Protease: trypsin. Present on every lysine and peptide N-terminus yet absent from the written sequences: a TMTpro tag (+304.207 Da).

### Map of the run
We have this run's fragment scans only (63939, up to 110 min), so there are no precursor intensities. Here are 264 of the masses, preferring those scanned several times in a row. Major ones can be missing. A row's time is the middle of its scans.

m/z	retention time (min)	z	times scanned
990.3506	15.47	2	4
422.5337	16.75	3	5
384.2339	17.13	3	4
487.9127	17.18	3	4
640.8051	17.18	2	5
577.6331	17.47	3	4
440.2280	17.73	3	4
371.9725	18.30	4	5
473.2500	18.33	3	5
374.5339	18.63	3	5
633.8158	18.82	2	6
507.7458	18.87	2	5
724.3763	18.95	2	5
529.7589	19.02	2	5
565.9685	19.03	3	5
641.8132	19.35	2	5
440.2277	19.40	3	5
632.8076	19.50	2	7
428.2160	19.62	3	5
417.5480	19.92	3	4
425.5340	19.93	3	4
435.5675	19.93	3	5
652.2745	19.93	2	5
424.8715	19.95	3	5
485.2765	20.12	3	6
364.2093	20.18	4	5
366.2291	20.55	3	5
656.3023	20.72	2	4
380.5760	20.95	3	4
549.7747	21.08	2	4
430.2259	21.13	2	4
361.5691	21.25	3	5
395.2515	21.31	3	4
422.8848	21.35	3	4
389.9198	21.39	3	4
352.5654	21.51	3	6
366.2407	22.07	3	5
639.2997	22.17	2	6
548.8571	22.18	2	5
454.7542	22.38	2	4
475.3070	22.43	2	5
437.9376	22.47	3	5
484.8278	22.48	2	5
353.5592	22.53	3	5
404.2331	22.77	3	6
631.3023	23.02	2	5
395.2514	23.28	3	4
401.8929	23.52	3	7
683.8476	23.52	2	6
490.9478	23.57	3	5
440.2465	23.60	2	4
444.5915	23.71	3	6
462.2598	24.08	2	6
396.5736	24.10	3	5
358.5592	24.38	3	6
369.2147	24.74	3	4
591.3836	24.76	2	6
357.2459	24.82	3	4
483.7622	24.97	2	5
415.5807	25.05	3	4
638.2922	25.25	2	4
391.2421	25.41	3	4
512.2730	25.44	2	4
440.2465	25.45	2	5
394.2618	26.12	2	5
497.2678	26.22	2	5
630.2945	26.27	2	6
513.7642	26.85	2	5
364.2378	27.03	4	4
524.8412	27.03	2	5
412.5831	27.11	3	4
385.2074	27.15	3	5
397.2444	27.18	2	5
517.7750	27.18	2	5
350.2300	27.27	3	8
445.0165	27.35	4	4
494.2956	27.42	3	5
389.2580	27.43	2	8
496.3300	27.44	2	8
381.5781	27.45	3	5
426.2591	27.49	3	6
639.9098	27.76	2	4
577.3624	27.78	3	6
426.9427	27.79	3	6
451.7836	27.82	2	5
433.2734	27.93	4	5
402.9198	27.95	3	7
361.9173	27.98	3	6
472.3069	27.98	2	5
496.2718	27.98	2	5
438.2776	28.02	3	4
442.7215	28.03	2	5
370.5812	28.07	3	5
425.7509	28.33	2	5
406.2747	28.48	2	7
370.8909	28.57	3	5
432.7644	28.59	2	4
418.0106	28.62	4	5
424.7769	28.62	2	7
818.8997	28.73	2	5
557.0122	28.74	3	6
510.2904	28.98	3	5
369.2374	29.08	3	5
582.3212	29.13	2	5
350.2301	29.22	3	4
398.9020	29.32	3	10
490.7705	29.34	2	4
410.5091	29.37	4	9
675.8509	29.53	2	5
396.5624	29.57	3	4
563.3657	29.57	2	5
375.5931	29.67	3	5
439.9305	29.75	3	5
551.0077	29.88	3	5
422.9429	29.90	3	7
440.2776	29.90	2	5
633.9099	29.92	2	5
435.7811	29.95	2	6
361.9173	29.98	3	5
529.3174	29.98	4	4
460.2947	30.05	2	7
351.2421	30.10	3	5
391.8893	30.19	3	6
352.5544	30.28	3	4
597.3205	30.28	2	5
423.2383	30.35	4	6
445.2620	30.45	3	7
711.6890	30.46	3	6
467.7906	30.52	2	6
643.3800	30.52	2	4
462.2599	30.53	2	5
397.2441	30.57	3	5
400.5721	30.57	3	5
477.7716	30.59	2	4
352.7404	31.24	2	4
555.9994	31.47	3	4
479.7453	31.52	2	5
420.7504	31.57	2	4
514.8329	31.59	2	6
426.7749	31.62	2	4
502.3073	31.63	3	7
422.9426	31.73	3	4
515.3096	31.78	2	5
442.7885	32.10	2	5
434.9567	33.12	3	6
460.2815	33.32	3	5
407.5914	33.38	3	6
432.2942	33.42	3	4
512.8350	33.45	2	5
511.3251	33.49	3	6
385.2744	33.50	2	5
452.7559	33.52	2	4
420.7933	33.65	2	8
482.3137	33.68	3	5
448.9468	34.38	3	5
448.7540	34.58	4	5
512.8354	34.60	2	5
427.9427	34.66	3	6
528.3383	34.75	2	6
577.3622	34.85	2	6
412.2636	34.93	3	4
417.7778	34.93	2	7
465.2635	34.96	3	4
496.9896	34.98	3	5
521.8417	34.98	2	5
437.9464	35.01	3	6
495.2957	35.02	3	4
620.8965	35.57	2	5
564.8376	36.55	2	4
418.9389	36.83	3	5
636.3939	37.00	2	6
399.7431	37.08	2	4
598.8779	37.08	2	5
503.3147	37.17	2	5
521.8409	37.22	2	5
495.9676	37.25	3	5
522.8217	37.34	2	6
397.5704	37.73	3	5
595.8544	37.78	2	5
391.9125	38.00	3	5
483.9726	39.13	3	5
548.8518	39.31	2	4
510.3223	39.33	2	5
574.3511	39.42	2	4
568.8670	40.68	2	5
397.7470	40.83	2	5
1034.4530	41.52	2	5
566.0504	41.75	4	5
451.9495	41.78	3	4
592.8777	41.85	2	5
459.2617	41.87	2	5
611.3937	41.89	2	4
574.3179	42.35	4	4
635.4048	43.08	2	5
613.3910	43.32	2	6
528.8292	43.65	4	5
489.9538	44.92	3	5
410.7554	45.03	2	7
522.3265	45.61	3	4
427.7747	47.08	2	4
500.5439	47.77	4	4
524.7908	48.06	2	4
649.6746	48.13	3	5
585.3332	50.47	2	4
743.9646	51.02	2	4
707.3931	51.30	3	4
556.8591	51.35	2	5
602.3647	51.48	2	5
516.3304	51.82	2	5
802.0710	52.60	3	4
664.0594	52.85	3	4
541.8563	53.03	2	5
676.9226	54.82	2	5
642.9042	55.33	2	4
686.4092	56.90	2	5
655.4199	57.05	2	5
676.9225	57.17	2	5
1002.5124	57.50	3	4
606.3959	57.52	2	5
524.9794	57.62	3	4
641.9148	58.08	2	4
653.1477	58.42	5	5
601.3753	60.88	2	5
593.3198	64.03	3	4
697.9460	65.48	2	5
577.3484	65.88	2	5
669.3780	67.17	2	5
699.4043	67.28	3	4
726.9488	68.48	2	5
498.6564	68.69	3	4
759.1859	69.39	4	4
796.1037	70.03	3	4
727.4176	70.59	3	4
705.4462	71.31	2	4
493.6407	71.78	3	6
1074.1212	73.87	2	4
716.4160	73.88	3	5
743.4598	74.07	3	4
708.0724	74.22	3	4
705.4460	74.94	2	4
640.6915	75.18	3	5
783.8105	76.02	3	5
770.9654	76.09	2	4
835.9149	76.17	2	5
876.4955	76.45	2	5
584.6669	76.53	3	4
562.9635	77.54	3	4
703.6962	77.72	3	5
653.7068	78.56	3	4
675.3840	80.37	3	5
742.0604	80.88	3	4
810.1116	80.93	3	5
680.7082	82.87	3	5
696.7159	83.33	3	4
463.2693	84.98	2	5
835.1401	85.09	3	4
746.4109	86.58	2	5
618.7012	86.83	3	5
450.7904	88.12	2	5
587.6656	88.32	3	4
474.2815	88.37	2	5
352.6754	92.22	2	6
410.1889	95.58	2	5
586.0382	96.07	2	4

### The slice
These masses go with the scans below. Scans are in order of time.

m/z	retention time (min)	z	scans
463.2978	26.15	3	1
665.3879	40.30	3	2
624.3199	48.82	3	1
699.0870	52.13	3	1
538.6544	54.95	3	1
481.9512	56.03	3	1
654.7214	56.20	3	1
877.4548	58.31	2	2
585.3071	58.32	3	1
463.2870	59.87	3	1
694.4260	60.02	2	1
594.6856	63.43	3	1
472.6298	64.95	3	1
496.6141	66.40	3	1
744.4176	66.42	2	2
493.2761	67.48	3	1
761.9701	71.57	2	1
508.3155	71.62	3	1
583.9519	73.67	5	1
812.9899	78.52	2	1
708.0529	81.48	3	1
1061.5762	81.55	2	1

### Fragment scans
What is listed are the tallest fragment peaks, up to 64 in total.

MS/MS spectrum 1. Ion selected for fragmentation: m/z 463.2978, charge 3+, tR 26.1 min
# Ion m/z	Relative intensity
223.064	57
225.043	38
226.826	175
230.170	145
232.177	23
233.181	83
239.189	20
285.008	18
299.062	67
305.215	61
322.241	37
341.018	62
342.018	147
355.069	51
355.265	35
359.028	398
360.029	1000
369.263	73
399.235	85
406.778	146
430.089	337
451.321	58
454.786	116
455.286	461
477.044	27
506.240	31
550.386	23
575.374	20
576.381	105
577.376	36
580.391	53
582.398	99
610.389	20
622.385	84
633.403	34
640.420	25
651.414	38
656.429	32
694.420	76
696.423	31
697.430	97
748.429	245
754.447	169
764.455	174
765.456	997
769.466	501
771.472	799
Annotation: -
Putative peptide: unknown

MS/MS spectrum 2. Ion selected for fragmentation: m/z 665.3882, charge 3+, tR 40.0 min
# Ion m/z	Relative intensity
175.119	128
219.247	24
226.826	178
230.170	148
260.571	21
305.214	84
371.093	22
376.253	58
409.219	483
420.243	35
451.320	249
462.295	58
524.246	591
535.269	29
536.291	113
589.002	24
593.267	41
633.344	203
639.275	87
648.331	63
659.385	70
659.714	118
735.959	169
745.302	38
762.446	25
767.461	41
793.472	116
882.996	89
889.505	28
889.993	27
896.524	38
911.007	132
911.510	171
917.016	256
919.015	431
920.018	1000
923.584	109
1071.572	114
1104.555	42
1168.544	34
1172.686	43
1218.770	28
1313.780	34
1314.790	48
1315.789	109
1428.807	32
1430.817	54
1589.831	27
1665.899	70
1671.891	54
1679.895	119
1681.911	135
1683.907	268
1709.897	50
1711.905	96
Annotation:
y_1 +R: 175.119
y_3 +SF: 409.219
y_4 +D: 524.246
y_5 +N(deam): 639.275
y_6 +K: 1071.572
y_6 2+: 536.291
b_1 +A: 376.253
b_3 +KD: 923.584
b_3 2+: 462.295
b_5 2+ +KN(deam): 735.959
b_6 2+ +D: 793.472
parent-H2O 3+: 659.385
parent-NH3 3+: 659.714
cleaved tag: 305.214
Putative peptide: AKDKN(deam)DSFR - near certain

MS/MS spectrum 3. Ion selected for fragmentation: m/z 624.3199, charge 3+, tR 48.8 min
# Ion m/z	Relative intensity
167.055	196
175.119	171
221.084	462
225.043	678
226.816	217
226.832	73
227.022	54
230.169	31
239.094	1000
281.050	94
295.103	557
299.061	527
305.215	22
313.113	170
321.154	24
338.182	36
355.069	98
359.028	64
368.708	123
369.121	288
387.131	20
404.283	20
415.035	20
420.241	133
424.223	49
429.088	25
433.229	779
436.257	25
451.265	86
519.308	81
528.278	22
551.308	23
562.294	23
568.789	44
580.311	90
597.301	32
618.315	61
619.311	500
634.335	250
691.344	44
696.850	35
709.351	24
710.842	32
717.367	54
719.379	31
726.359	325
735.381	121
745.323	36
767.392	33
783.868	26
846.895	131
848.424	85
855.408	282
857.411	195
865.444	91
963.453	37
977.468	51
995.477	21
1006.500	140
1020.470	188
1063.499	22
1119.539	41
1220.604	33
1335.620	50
Annotation:
y_1 +R: 175.119
y_2 +Y: 338.182
y_3 +L: 451.265
y_4 +E: 580.311
y_5 2+ +R: 368.708
y_6 +E: 865.444
y_6 2+: 433.229
y_9 2+ +VGD: 568.789
y_10 2+ +T: 619.311
y_12 2+ +VD: 726.359
b_1 +D: 420.241
b_2 +V: 519.308
b_3 +D: 634.335
b_4 +T: 735.381
b_7 +VGD: 1006.500
b_10 2+ +ERE: 710.842
b_11 2+ +L: 767.392
y_2-NH3: 321.154
y_4-H2O: 562.294
y_5-NH3: 719.379
y_6-NH3: 848.424
y_6-H2O 2+: 424.223
y_7-NH3: 963.453
y_8-NH3: 1020.470
y_9-NH3: 1119.539
y_11-NH3: 1335.620
b_4-H2O: 717.367
parent-H2O 3+: 618.315
internal-EREL: 528.278
cleaved tag: 305.215
Putative peptide: DVDTVGDERELYR - near certain

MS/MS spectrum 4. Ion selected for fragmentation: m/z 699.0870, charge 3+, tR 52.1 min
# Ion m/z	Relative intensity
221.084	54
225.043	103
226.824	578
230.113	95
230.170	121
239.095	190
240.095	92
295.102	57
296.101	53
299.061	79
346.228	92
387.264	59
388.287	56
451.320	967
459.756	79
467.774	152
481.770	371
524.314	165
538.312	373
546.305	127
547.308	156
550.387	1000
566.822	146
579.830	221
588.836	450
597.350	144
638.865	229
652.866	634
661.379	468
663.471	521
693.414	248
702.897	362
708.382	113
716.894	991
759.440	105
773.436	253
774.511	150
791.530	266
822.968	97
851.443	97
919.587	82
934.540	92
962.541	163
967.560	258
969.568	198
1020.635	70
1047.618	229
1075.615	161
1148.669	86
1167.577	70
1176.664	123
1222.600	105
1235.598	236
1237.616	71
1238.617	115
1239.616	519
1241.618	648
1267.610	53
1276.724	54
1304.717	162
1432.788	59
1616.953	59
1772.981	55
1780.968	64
Annotation:
y_1 +K: 451.320
y_2 +V: 550.387
y_3 +L: 663.471
y_4 +Q: 791.530
y_5 +Q: 919.587
y_6 +T: 1020.635
b_7: 962.541
b_7 2+: 481.770
b_8 +I: 1075.615
b_8 2+: 538.312
b_9 +T: 1176.664
b_9 2+: 588.836
b_10 +Q: 1304.717
b_10 2+: 652.866
b_11 +Q: 1432.788
b_11 2+: 716.894
b_12 2+ +L: 773.436
b_13 2+ +V: 822.968
b_9-H2O 2+: 579.830
b_11-NH3 2+: 708.382
a_7: 934.540
a_8: 1047.618
a_9: 1148.669
a_10: 1276.724
parent-NH3 3+: 693.414
internal-TQ: 230.113
Putative peptide: RAQGGSTITQQLVK - near certain

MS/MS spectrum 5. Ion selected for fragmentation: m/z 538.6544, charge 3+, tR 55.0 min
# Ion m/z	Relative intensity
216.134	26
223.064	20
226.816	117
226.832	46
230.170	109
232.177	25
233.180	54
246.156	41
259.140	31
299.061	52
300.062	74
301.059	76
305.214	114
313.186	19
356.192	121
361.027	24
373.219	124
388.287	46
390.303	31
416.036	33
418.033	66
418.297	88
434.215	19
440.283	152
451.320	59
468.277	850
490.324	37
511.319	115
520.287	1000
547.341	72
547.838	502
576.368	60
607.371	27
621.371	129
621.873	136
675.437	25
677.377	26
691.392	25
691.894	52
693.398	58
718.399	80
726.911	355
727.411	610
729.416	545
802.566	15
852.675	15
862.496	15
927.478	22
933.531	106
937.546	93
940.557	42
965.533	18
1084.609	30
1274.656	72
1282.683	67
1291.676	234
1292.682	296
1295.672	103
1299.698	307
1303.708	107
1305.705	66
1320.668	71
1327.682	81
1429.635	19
Annotation:
y_3 +PTR: 373.219
y_4 +F: 520.287
b_1 +L: 418.297
b_2 +E: 547.341
b_3 2+ +K: 490.324
b_4 2+ +D: 547.838
b_5 2+ +F: 621.371
y_2-NH3: 259.140
y_3-NH3: 356.192
a_1: 390.303
internal-EKD: 677.377
cleaved tag: 305.214
b_5 2+ 13C: 621.873
Putative peptide: LEKDFPTR - near certain

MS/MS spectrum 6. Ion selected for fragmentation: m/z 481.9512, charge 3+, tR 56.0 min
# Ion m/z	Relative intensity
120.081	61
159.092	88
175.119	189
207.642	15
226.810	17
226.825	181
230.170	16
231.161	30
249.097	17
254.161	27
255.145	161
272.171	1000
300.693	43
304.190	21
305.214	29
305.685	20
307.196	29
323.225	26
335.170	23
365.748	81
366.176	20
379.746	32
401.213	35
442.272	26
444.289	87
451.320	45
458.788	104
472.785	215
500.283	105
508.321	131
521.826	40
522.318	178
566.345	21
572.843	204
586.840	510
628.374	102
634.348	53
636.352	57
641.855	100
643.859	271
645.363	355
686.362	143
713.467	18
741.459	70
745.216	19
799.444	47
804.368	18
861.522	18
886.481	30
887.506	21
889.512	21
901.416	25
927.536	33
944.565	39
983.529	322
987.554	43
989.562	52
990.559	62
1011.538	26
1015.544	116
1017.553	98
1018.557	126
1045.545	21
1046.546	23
Annotation:
y_1 +R: 175.119
y_2 +P: 272.171
y_3 +E: 401.213
y_4 +V: 500.283
y_5 +W: 686.362
y_6 +L: 799.444
y_7 +S: 886.481
y_8 +P: 983.529
b_1 2+ +R: 231.161
b_4 2+ +PSL: 379.746
b_5 +W: 944.565
b_5 2+: 472.785
b_6 2+ +V: 522.318
b_7 2+ +E: 586.840
y_2-H2O: 254.161
y_2-NH3: 255.145
y_5-NH3 2+: 335.170
b_3-NH3: 628.374
b_4-NH3: 741.459
b_5-NH3: 927.536
immonium W: 159.092
cleaved tag: 305.214
Putative peptide: RPSLWVEPR - near certain

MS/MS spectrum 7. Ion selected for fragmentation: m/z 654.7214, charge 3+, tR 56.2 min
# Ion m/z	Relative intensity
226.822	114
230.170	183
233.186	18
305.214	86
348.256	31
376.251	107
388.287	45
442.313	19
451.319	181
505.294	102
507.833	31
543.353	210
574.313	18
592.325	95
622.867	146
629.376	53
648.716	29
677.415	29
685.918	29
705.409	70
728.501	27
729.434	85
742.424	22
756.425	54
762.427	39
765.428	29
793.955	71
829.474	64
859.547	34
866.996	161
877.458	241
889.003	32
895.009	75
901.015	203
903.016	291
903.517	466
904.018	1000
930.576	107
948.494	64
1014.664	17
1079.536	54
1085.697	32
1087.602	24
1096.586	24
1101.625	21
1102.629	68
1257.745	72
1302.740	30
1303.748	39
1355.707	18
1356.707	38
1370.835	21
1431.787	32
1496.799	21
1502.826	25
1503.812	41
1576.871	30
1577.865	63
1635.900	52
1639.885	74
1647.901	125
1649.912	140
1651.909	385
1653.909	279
Annotation:
y_1 +K: 451.319
y_2 2+ +K: 442.313
y_3 +M: 1014.664
y_3 2+: 507.833
y_4 +A: 1085.697
y_4 2+: 543.353
y_6 +GD: 1257.745
y_6 2+: 629.376
y_7 +I: 1370.835
y_7 2+: 685.918
y_8 2+ +S: 729.434
y_9 2+ +E: 793.955
b_1 +A: 376.251
b_2 +E: 505.294
b_3 +S: 592.325
b_4 +I: 705.409
b_5 +G: 762.427
b_6 +D: 877.458
b_7 +A: 948.494
b_8 +M: 1079.536
b_9 2+ +K: 756.425
b_3-H2O: 574.313
a_1: 348.256
a_4: 677.415
parent-H2O 3+: 648.716
cleaved tag: 305.214
Putative peptide: AESIGDAMKK - near certain

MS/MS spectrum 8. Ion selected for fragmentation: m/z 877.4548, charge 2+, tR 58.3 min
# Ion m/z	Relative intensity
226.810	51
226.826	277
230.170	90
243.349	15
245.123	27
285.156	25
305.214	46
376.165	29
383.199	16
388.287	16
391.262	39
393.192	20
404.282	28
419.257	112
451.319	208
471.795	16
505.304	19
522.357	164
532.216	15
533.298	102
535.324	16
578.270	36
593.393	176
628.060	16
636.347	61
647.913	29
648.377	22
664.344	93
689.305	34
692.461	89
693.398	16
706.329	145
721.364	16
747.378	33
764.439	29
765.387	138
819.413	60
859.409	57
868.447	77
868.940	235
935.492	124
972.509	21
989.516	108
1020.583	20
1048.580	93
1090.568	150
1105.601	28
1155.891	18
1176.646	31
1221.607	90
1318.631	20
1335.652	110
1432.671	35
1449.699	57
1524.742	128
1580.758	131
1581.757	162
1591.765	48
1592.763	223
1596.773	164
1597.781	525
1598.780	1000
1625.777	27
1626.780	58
Annotation:
y_3 +MSR: 393.192
y_5 +GQ: 578.270
y_7 +GA: 706.329
y_8 +I: 819.413
y_10 +IG: 989.516
y_11 +T: 1090.568
y_12 +M: 1221.607
y_13 +N: 1335.652
b_1 +N: 419.257
b_2 +N: 533.298
b_3 +M: 664.344
b_4 +T: 765.387
b_6 +IG: 935.492
b_7 +I: 1048.580
b_8 +G: 1105.601
b_9 +A: 1176.646
y_2-NH3: 245.123
y_3-NH3: 376.165
y_7-NH3: 689.305
y_9-NH3: 859.409
y_13-NH3: 1318.631
b_4-H2O: 747.378
a_1: 391.262
a_2: 505.304
a_3: 636.347
a_7: 1020.583
parent-H2O 2+: 868.447
parent-NH3 2+: 868.940
cleaved tag: 305.214
Putative peptide: NNMTIGIGAGQMSR - near certain

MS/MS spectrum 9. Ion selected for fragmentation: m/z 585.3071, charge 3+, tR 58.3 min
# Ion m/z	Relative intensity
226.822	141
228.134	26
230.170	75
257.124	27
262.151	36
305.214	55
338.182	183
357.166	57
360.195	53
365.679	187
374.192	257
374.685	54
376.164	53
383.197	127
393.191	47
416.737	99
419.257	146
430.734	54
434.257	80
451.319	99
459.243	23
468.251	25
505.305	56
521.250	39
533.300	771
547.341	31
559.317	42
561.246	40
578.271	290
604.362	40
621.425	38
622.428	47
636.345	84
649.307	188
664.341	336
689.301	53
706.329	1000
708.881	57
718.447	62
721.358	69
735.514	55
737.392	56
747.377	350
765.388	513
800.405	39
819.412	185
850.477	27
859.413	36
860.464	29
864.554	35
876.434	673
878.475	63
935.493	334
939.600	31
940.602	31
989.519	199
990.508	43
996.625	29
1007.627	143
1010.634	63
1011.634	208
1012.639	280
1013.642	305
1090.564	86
Same neutral mass as scan 8, in a different charge state and at about the same time. Recurring here: that scan's b_4, b_6, y_3, y_5, y_7, y_8, y_10 and y_11.
Annotation:
y_2 +SR: 262.151
y_3 +M: 393.191
y_4 +Q: 521.250
y_5 +G: 578.271
y_6 +A: 649.307
y_7 +G: 706.329
y_8 +I: 819.412
y_9 +G: 876.434
y_10 +I: 989.519
y_11 +T: 1090.564
b_1 +N: 419.257
b_2 +N: 533.300
b_3 +M: 664.341
b_4 +T: 765.388
b_5 +I: 878.475
b_6 +G: 935.493
y_3-NH3: 376.164
y_5-NH3: 561.246
y_7-NH3: 689.301
y_9-NH3: 859.413
b_4-H2O: 747.377
b_5-H2O: 860.464
a_2: 505.305
a_3: 636.345
a_4: 737.392
a_5: 850.477
internal-GIG: 228.134
internal-AGQ: 257.124
cleaved tag: 305.214
Putative peptide: NNMTIGIGAGQMSR - near certain

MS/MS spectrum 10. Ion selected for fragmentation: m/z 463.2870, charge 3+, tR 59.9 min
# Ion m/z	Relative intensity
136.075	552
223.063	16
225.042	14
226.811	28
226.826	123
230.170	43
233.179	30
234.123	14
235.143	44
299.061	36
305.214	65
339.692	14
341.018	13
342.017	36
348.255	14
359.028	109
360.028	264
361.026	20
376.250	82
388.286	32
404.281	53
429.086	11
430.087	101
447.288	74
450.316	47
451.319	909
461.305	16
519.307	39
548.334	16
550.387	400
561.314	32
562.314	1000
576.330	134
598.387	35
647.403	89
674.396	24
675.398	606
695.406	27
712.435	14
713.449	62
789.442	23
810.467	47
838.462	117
Annotation:
y_1 +K: 451.319
y_2 +V: 550.387
y_3 +Y: 713.449
b_1 +A: 376.250
b_2 +A: 447.288
b_3 +D: 562.314
b_4 +L: 675.398
b_5 +Y: 838.462
a_1: 348.255
a_4: 647.403
a_5: 810.467
immonium Y: 136.075
cleaved tag: 305.214
Putative peptide: AADLYVK - near certain

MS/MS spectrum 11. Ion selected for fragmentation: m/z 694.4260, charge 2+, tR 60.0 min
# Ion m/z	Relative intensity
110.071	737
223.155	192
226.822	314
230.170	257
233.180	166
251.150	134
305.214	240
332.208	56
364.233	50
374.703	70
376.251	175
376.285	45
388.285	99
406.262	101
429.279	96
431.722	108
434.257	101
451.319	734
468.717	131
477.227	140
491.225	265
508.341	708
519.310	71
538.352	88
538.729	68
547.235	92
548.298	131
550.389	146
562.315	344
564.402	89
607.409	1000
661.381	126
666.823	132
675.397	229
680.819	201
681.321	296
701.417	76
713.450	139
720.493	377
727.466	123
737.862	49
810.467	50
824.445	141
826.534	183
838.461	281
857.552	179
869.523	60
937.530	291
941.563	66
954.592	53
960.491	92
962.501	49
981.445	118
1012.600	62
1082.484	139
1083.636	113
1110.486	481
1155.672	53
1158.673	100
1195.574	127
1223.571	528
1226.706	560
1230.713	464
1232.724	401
Same neutral mass as scan 10, at another charge and at about the same time. Shared peaks include that scan's b_1, b_3, b_4, b_5, y_1, y_2 and y_3.
Annotation:
y_1 +K: 451.319
y_2 +V: 550.389
y_3 +Y: 713.450
y_4 +L: 826.534
y_5 +D: 941.563
y_6 +A: 1012.600
b_1 +A: 376.251
b_3 +AD: 562.315
b_4 +L: 675.397
b_5 +Y: 838.461
b_6 +V: 937.530
b_2-H2O: 429.279
a_5: 810.467
cleaved tag: 305.214
Putative peptide: AADLYVK - near certain

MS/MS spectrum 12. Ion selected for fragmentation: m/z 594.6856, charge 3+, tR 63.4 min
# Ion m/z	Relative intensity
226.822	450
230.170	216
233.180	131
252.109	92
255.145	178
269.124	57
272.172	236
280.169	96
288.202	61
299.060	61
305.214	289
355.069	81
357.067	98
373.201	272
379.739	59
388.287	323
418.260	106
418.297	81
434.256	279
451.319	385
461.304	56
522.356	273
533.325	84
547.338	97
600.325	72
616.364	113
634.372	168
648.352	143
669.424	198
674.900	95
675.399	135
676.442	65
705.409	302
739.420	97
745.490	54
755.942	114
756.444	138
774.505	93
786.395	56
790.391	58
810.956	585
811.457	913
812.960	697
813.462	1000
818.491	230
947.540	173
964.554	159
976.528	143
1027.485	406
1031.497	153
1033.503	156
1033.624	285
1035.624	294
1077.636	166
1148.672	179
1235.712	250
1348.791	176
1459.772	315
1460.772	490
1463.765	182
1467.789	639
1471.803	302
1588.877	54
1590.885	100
Annotation:
y_2 +PR: 272.172
y_4 2+ +MK: 418.260
y_5 +E: 964.554
y_6 +L: 1077.636
y_7 +A: 1148.672
y_8 +S: 1235.712
y_9 +L: 1348.791
y_9 2+: 674.900
b_1 +E: 434.256
b_2 +L: 547.338
b_3 +S: 634.372
b_4 +A: 705.409
b_5 +L: 818.491
b_6 +E: 947.540
b_8 2+ +MK: 755.942
y_2-NH3: 255.145
b_3-H2O: 616.364
cleaved tag: 305.214
y_9 2+ 13C: 675.399
b_8 2+ 13C: 756.444
Putative peptide: ELSALEMKPR - near certain

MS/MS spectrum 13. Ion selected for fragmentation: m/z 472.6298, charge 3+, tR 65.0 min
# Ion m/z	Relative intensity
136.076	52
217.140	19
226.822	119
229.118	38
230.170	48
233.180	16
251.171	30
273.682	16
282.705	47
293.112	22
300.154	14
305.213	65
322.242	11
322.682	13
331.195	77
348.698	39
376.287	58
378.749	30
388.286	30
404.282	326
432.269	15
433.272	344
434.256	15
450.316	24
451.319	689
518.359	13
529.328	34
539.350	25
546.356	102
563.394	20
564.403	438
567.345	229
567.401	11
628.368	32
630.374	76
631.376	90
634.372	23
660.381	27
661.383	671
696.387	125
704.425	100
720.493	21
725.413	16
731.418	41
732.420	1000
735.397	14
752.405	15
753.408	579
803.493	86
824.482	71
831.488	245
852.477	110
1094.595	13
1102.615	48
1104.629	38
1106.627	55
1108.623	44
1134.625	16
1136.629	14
Annotation:
y_1 +K: 451.319
y_2 +L: 564.403
y_2 2+: 282.705
y_4 +GV: 720.493
b_1 +V: 404.282
b_2 +Y: 567.345
b_3 +E: 696.387
b_4 +G: 753.408
b_5 +V: 852.477
b_4-H2O: 735.397
a_1: 376.287
a_2: 539.350
a_4: 725.413
a_5: 824.482
internal-YE: 293.112
immonium Y: 136.076
cleaved tag: 305.213
Putative peptide: VYEGVLK - near certain

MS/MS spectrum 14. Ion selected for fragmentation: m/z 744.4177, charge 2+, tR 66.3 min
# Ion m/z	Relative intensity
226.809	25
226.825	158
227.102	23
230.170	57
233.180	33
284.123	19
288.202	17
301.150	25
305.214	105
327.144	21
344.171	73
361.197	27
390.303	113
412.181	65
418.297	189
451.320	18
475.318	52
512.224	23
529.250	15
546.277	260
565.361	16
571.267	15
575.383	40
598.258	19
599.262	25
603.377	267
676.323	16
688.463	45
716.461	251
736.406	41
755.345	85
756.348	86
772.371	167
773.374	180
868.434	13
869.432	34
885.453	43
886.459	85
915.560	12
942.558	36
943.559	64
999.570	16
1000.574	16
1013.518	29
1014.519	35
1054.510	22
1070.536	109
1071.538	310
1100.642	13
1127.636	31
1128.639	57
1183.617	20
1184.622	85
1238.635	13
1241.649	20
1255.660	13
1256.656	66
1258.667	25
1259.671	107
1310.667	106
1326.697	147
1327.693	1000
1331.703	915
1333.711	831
Annotation:
y_2 +WR: 361.197
y_4 +GQ: 546.277
y_6 +PE: 772.371
y_7 +L: 885.453
y_8 +Q: 1013.518
y_9 +G: 1070.536
b_1 +L: 418.297
b_2 +G: 475.318
b_3 +Q: 603.377
b_4 +L: 716.461
b_6 +PE: 942.558
b_7 +G: 999.570
b_8 +Q: 1127.636
y_2-NH3: 344.171
y_4-NH3: 529.250
y_6-NH3: 755.345
y_7-NH3: 868.434
a_1: 390.303
a_3: 575.383
a_4: 688.463
internal-PEG: 284.123
internal-PEGQ: 412.181
internal-PEGQW: 598.258
cleaved tag: 305.214
b_7 13C: 1000.574
y_8 13C: 1014.519
Putative peptide: LGQLPEGQWR - near certain

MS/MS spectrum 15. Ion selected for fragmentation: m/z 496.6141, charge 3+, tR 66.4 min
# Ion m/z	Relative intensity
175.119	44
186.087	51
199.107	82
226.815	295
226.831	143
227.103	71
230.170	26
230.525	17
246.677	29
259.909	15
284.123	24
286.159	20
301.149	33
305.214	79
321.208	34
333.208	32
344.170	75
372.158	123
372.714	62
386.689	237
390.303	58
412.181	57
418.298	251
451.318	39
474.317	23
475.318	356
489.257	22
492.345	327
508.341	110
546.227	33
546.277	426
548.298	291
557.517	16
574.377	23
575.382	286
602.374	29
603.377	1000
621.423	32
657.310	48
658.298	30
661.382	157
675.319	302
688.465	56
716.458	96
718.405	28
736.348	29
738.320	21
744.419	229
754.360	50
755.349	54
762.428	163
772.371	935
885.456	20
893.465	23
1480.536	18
Same neutral mass as scan 14, at another charge and at about the same time. The peaks in common include scan 14's b_1, b_2, b_3, b_4, y_4, y_6 and y_7.
Annotation:
y_1 +R: 175.119
y_3 +QW: 489.257
y_4 +G: 546.277
y_5 +E: 675.319
y_6 +P: 772.371
y_6 2+: 386.689
y_7 +L: 885.456
b_1 +L: 418.298
b_2 +G: 475.318
b_3 +Q: 603.377
b_4 +L: 716.458
y_2-NH3: 344.170
y_5-H2O: 657.310
y_5-NH3: 658.298
y_6-H2O: 754.360
y_6-NH3: 755.349
a_1: 390.303
a_3: 575.382
a_4: 688.465
parent 2+: 744.419
internal-GQ: 186.087
internal-PE-CO: 199.107
internal-PE: 227.103
internal-PEG: 284.123
internal-PEGQ: 412.181
cleaved tag: 305.214
Putative peptide: LGQLPEGQWR - near certain

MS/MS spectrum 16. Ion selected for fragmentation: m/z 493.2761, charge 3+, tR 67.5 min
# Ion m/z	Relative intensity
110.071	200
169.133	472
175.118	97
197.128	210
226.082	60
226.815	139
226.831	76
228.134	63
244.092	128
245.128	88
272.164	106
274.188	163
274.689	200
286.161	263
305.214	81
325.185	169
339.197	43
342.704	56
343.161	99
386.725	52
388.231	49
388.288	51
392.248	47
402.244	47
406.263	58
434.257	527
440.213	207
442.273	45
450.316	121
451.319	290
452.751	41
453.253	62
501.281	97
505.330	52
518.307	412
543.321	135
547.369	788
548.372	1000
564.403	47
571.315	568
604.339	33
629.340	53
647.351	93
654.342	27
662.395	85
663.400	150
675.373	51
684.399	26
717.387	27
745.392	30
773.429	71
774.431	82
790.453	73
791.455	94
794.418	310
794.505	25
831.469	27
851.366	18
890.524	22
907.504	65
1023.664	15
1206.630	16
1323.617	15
Annotation:
y_1 +R: 175.118
y_2 +V: 274.188
y_4 +PF: 518.307
y_5 +E: 647.351
y_6 +F: 794.418
y_7 +I: 907.504
b_1 +E: 434.257
b_2 +H: 571.315
b_2 2+: 286.161
b_3 +I: 684.399
b_3 2+: 342.704
b_4 +F: 831.469
y_4-NH3: 501.281
y_5-H2O: 629.340
a_1: 406.263
a_2: 543.321
immonium H: 110.071
cleaved tag: 305.214
Putative peptide: EHIFEPFVR - near certain

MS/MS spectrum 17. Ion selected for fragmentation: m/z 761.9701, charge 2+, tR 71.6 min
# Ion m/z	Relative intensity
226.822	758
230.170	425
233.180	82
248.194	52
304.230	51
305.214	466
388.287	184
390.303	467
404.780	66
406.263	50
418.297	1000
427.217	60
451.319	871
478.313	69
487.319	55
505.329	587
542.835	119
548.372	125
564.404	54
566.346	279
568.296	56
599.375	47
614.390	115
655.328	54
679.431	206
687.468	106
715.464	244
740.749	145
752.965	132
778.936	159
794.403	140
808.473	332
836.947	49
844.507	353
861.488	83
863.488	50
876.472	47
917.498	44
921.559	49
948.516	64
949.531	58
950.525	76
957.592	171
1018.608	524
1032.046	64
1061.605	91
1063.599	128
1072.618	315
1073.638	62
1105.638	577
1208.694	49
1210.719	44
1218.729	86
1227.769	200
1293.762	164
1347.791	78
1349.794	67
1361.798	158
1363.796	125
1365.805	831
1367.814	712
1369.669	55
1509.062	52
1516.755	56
Annotation:
y_1 +K: 451.319
y_2 +D: 566.346
y_3 +L: 679.431
y_4 +E: 808.473
y_5 +I: 921.559
y_6 +P: 1018.608
y_7 +S: 1105.638
b_1 +I: 418.297
b_2 +S: 505.329
b_4 +PI: 715.464
b_5 +E: 844.507
b_6 +L: 957.592
b_7 +D: 1072.618
b_2-H2O: 487.319
a_1: 390.303
a_4: 687.468
parent-H2O 2+: 752.965
internal-SPIE: 427.217
internal-PIELD: 568.296
cleaved tag: 305.214
Putative peptide: ISPIELDK - near certain

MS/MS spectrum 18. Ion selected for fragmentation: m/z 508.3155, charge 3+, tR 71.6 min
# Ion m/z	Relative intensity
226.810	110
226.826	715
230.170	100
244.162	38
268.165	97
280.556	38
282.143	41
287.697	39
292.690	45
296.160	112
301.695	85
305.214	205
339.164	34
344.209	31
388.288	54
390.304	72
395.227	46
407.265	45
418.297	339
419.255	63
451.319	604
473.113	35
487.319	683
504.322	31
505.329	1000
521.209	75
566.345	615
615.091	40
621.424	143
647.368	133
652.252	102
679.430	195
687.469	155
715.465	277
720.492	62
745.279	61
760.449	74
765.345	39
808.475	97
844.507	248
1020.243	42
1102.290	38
The same neutral mass as scan 17, in a different charge state and at about the same time. Recurring here: that scan's b_1, b_2, b_4, b_5, y_1, y_2, y_3 and y_4.
Annotation:
y_1 +K: 451.319
y_2 +D: 566.345
y_3 +L: 679.430
y_4 +E: 808.475
b_1 +I: 418.297
b_2 +S: 505.329
b_4 +PI: 715.465
b_5 +E: 844.507
b_2-H2O: 487.319
a_1: 390.304
a_4: 687.469
cleaved tag: 305.214
Putative peptide: ISPIELDK - near certain

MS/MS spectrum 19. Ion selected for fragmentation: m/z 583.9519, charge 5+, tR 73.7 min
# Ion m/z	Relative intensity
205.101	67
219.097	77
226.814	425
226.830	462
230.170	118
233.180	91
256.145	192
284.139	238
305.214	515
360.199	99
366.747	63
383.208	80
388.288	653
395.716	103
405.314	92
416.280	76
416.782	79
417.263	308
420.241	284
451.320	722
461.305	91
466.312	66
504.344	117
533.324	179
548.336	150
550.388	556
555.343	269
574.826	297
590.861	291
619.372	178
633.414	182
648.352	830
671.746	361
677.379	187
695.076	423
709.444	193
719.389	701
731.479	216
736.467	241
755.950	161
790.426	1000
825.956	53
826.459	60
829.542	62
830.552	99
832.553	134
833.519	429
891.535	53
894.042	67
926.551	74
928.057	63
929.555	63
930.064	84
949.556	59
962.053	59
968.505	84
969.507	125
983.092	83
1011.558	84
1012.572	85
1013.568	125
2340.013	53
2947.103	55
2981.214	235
Annotation:
y_1 +K: 451.320
y_2 +V: 550.388
y_3 +W: 736.467
y_4 +P: 833.519
y_4 2+: 417.263
y_5 2+ +K: 633.414
y_9 3+: 671.746
y_10 3+ +L: 709.444
b_1 +D: 420.241
b_2 +L: 533.324
b_3 +D: 648.352
b_4 +A: 719.389
b_5 +A: 790.426
b_10 2+: 825.956
b_11 3+ +K: 695.076
internal-PW-CO: 256.145
internal-PW: 284.139
internal-PWV: 383.208
internal-AK: 504.344
internal-KD: 548.336
internal-AKD: 619.372
internal-KDE: 677.379
cleaved tag: 305.214
b_10 2+ 13C: 826.459
Putative peptide: DLDAALAKDEKPWVK - near certain

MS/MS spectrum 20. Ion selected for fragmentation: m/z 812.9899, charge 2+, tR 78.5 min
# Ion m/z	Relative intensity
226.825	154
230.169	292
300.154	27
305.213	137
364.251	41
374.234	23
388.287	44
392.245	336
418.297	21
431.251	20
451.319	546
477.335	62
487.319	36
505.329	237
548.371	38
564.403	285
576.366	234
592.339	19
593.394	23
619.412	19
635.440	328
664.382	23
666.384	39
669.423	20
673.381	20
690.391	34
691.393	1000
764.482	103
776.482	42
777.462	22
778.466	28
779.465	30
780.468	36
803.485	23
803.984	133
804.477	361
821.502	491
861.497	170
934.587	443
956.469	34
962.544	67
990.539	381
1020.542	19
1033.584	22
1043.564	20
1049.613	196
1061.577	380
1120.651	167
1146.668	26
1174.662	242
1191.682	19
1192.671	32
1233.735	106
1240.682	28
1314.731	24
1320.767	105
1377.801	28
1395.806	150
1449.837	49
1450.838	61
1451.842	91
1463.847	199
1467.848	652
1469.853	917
Annotation:
y_1 +K: 451.319
y_2 +L: 564.403
y_3 +A: 635.440
y_4 +E: 764.482
y_5 +G: 821.502
y_6 +I: 934.587
y_7 +D: 1049.613
y_8 +A: 1120.651
y_9 +L: 1233.735
b_1 +S: 392.245
b_2 +L: 505.329
b_3 +A: 576.366
b_4 +D: 691.393
b_5 +I: 804.477
b_6 +G: 861.497
b_7 +E: 990.539
b_8 +A: 1061.577
b_9 +L: 1174.662
y_5-H2O: 803.485
b_2-H2O: 487.319
b_4-H2O: 673.381
b_8-H2O: 1043.564
a_1: 364.251
a_2: 477.335
a_3: 548.371
a_5: 776.482
a_7: 962.544
a_8: 1033.584
a_9: 1146.668
parent-H2O 2+: 803.984
internal-LAD: 300.154
cleaved tag: 305.213
Putative peptide: SLADIGEALK - near certain

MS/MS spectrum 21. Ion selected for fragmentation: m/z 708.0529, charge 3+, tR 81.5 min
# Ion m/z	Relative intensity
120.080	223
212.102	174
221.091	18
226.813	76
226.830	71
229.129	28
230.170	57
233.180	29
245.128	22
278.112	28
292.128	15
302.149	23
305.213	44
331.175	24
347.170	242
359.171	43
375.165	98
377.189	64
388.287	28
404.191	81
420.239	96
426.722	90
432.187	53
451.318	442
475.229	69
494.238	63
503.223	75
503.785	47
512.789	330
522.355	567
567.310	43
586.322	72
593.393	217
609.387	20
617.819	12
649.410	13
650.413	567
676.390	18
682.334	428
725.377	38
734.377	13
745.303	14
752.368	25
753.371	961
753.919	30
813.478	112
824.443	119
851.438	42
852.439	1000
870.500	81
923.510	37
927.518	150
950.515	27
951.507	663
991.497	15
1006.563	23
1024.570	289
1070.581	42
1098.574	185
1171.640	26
Annotation:
y_1 +K: 451.318
y_2 +A: 522.355
y_3 +A: 593.393
y_4 +G: 650.413
y_5 +Y: 813.478
y_6 +G: 870.500
y_7 +G: 927.518
y_8 +P: 1024.570
y_8 2+: 512.789
y_9 +F: 1171.640
y_9 2+: 586.322
b_1 +D: 420.239
b_2 +F: 567.310
b_3 +D: 682.334
b_4 +A: 753.371
b_5 +V: 852.439
b_6 +V: 951.507
b_7 +F: 1098.574
a_4: 725.377
a_5: 824.443
a_6: 923.510
a_7: 1070.581
internal-PGG: 212.102
internal-GY: 221.091
internal-FP: 245.128
internal-GGY: 278.112
internal-YGA: 292.128
internal-FPG: 302.149
internal-FPGG: 359.171
internal-PGGY: 375.165
internal-PGGYG: 432.187
internal-PGGYGA: 503.223
immonium F: 120.080
cleaved tag: 305.213
Putative peptide: DFDAVVFPGGYGAAK - near certain

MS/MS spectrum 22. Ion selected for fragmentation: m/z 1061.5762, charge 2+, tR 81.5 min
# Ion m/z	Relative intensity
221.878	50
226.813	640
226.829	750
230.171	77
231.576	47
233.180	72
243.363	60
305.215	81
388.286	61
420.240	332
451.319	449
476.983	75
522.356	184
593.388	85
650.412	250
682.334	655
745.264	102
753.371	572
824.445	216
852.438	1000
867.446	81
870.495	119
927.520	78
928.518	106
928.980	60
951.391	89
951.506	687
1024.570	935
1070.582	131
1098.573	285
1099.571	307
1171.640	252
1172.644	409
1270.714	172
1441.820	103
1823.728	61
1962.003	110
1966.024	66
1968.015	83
Same neutral mass as scan 21, in a different charge state and at about the same time. The peaks in common include that scan's y_1, y_2, y_3, y_4, y_6, y_7, y_8 and y_9.
Annotation:
y_1 +K: 451.319
y_2 +A: 522.356
y_3 +A: 593.388
y_4 +G: 650.412
y_6 +GY: 870.495
y_7 +G: 927.520
y_8 +P: 1024.570
y_9 +F: 1171.640
y_10 +V: 1270.714
b_1 +D: 420.240
b_3 +FD: 682.334
b_4 +A: 753.371
b_5 +V: 852.438
b_6 +V: 951.506
b_7 +F: 1098.573
a_5: 824.445
a_7: 1070.582
cleaved tag: 305.215
b_7 13C: 1099.571
Putative peptide: DFDAVVFPGGYGAAK - near certain

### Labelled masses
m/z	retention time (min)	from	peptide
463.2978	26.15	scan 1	not assigned
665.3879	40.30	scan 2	AKDKN(deam)DSFR
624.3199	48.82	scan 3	DVDTVGDERELYR
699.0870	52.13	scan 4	RAQGGSTITQQLVK
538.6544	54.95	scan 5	LEKDFPTR
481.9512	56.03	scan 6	RPSLWVEPR
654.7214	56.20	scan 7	AESIGDAMKK
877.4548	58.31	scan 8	NNMTIGIGAGQMSR
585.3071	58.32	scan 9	NNMTIGIGAGQMSR
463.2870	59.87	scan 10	AADLYVK
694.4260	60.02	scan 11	AADLYVK
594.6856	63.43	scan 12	ELSALEMKPR
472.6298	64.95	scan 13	VYEGVLK
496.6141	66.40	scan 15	LGQLPEGQWR
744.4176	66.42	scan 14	LGQLPEGQWR
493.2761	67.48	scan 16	EHIFEPFVR
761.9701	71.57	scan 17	ISPIELDK
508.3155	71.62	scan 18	ISPIELDK
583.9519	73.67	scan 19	DLDAALAKDEKPWVK
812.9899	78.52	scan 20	SLADIGEALK
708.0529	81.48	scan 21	DFDAVVFPGGYGAAK
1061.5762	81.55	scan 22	DFDAVVFPGGYGAAK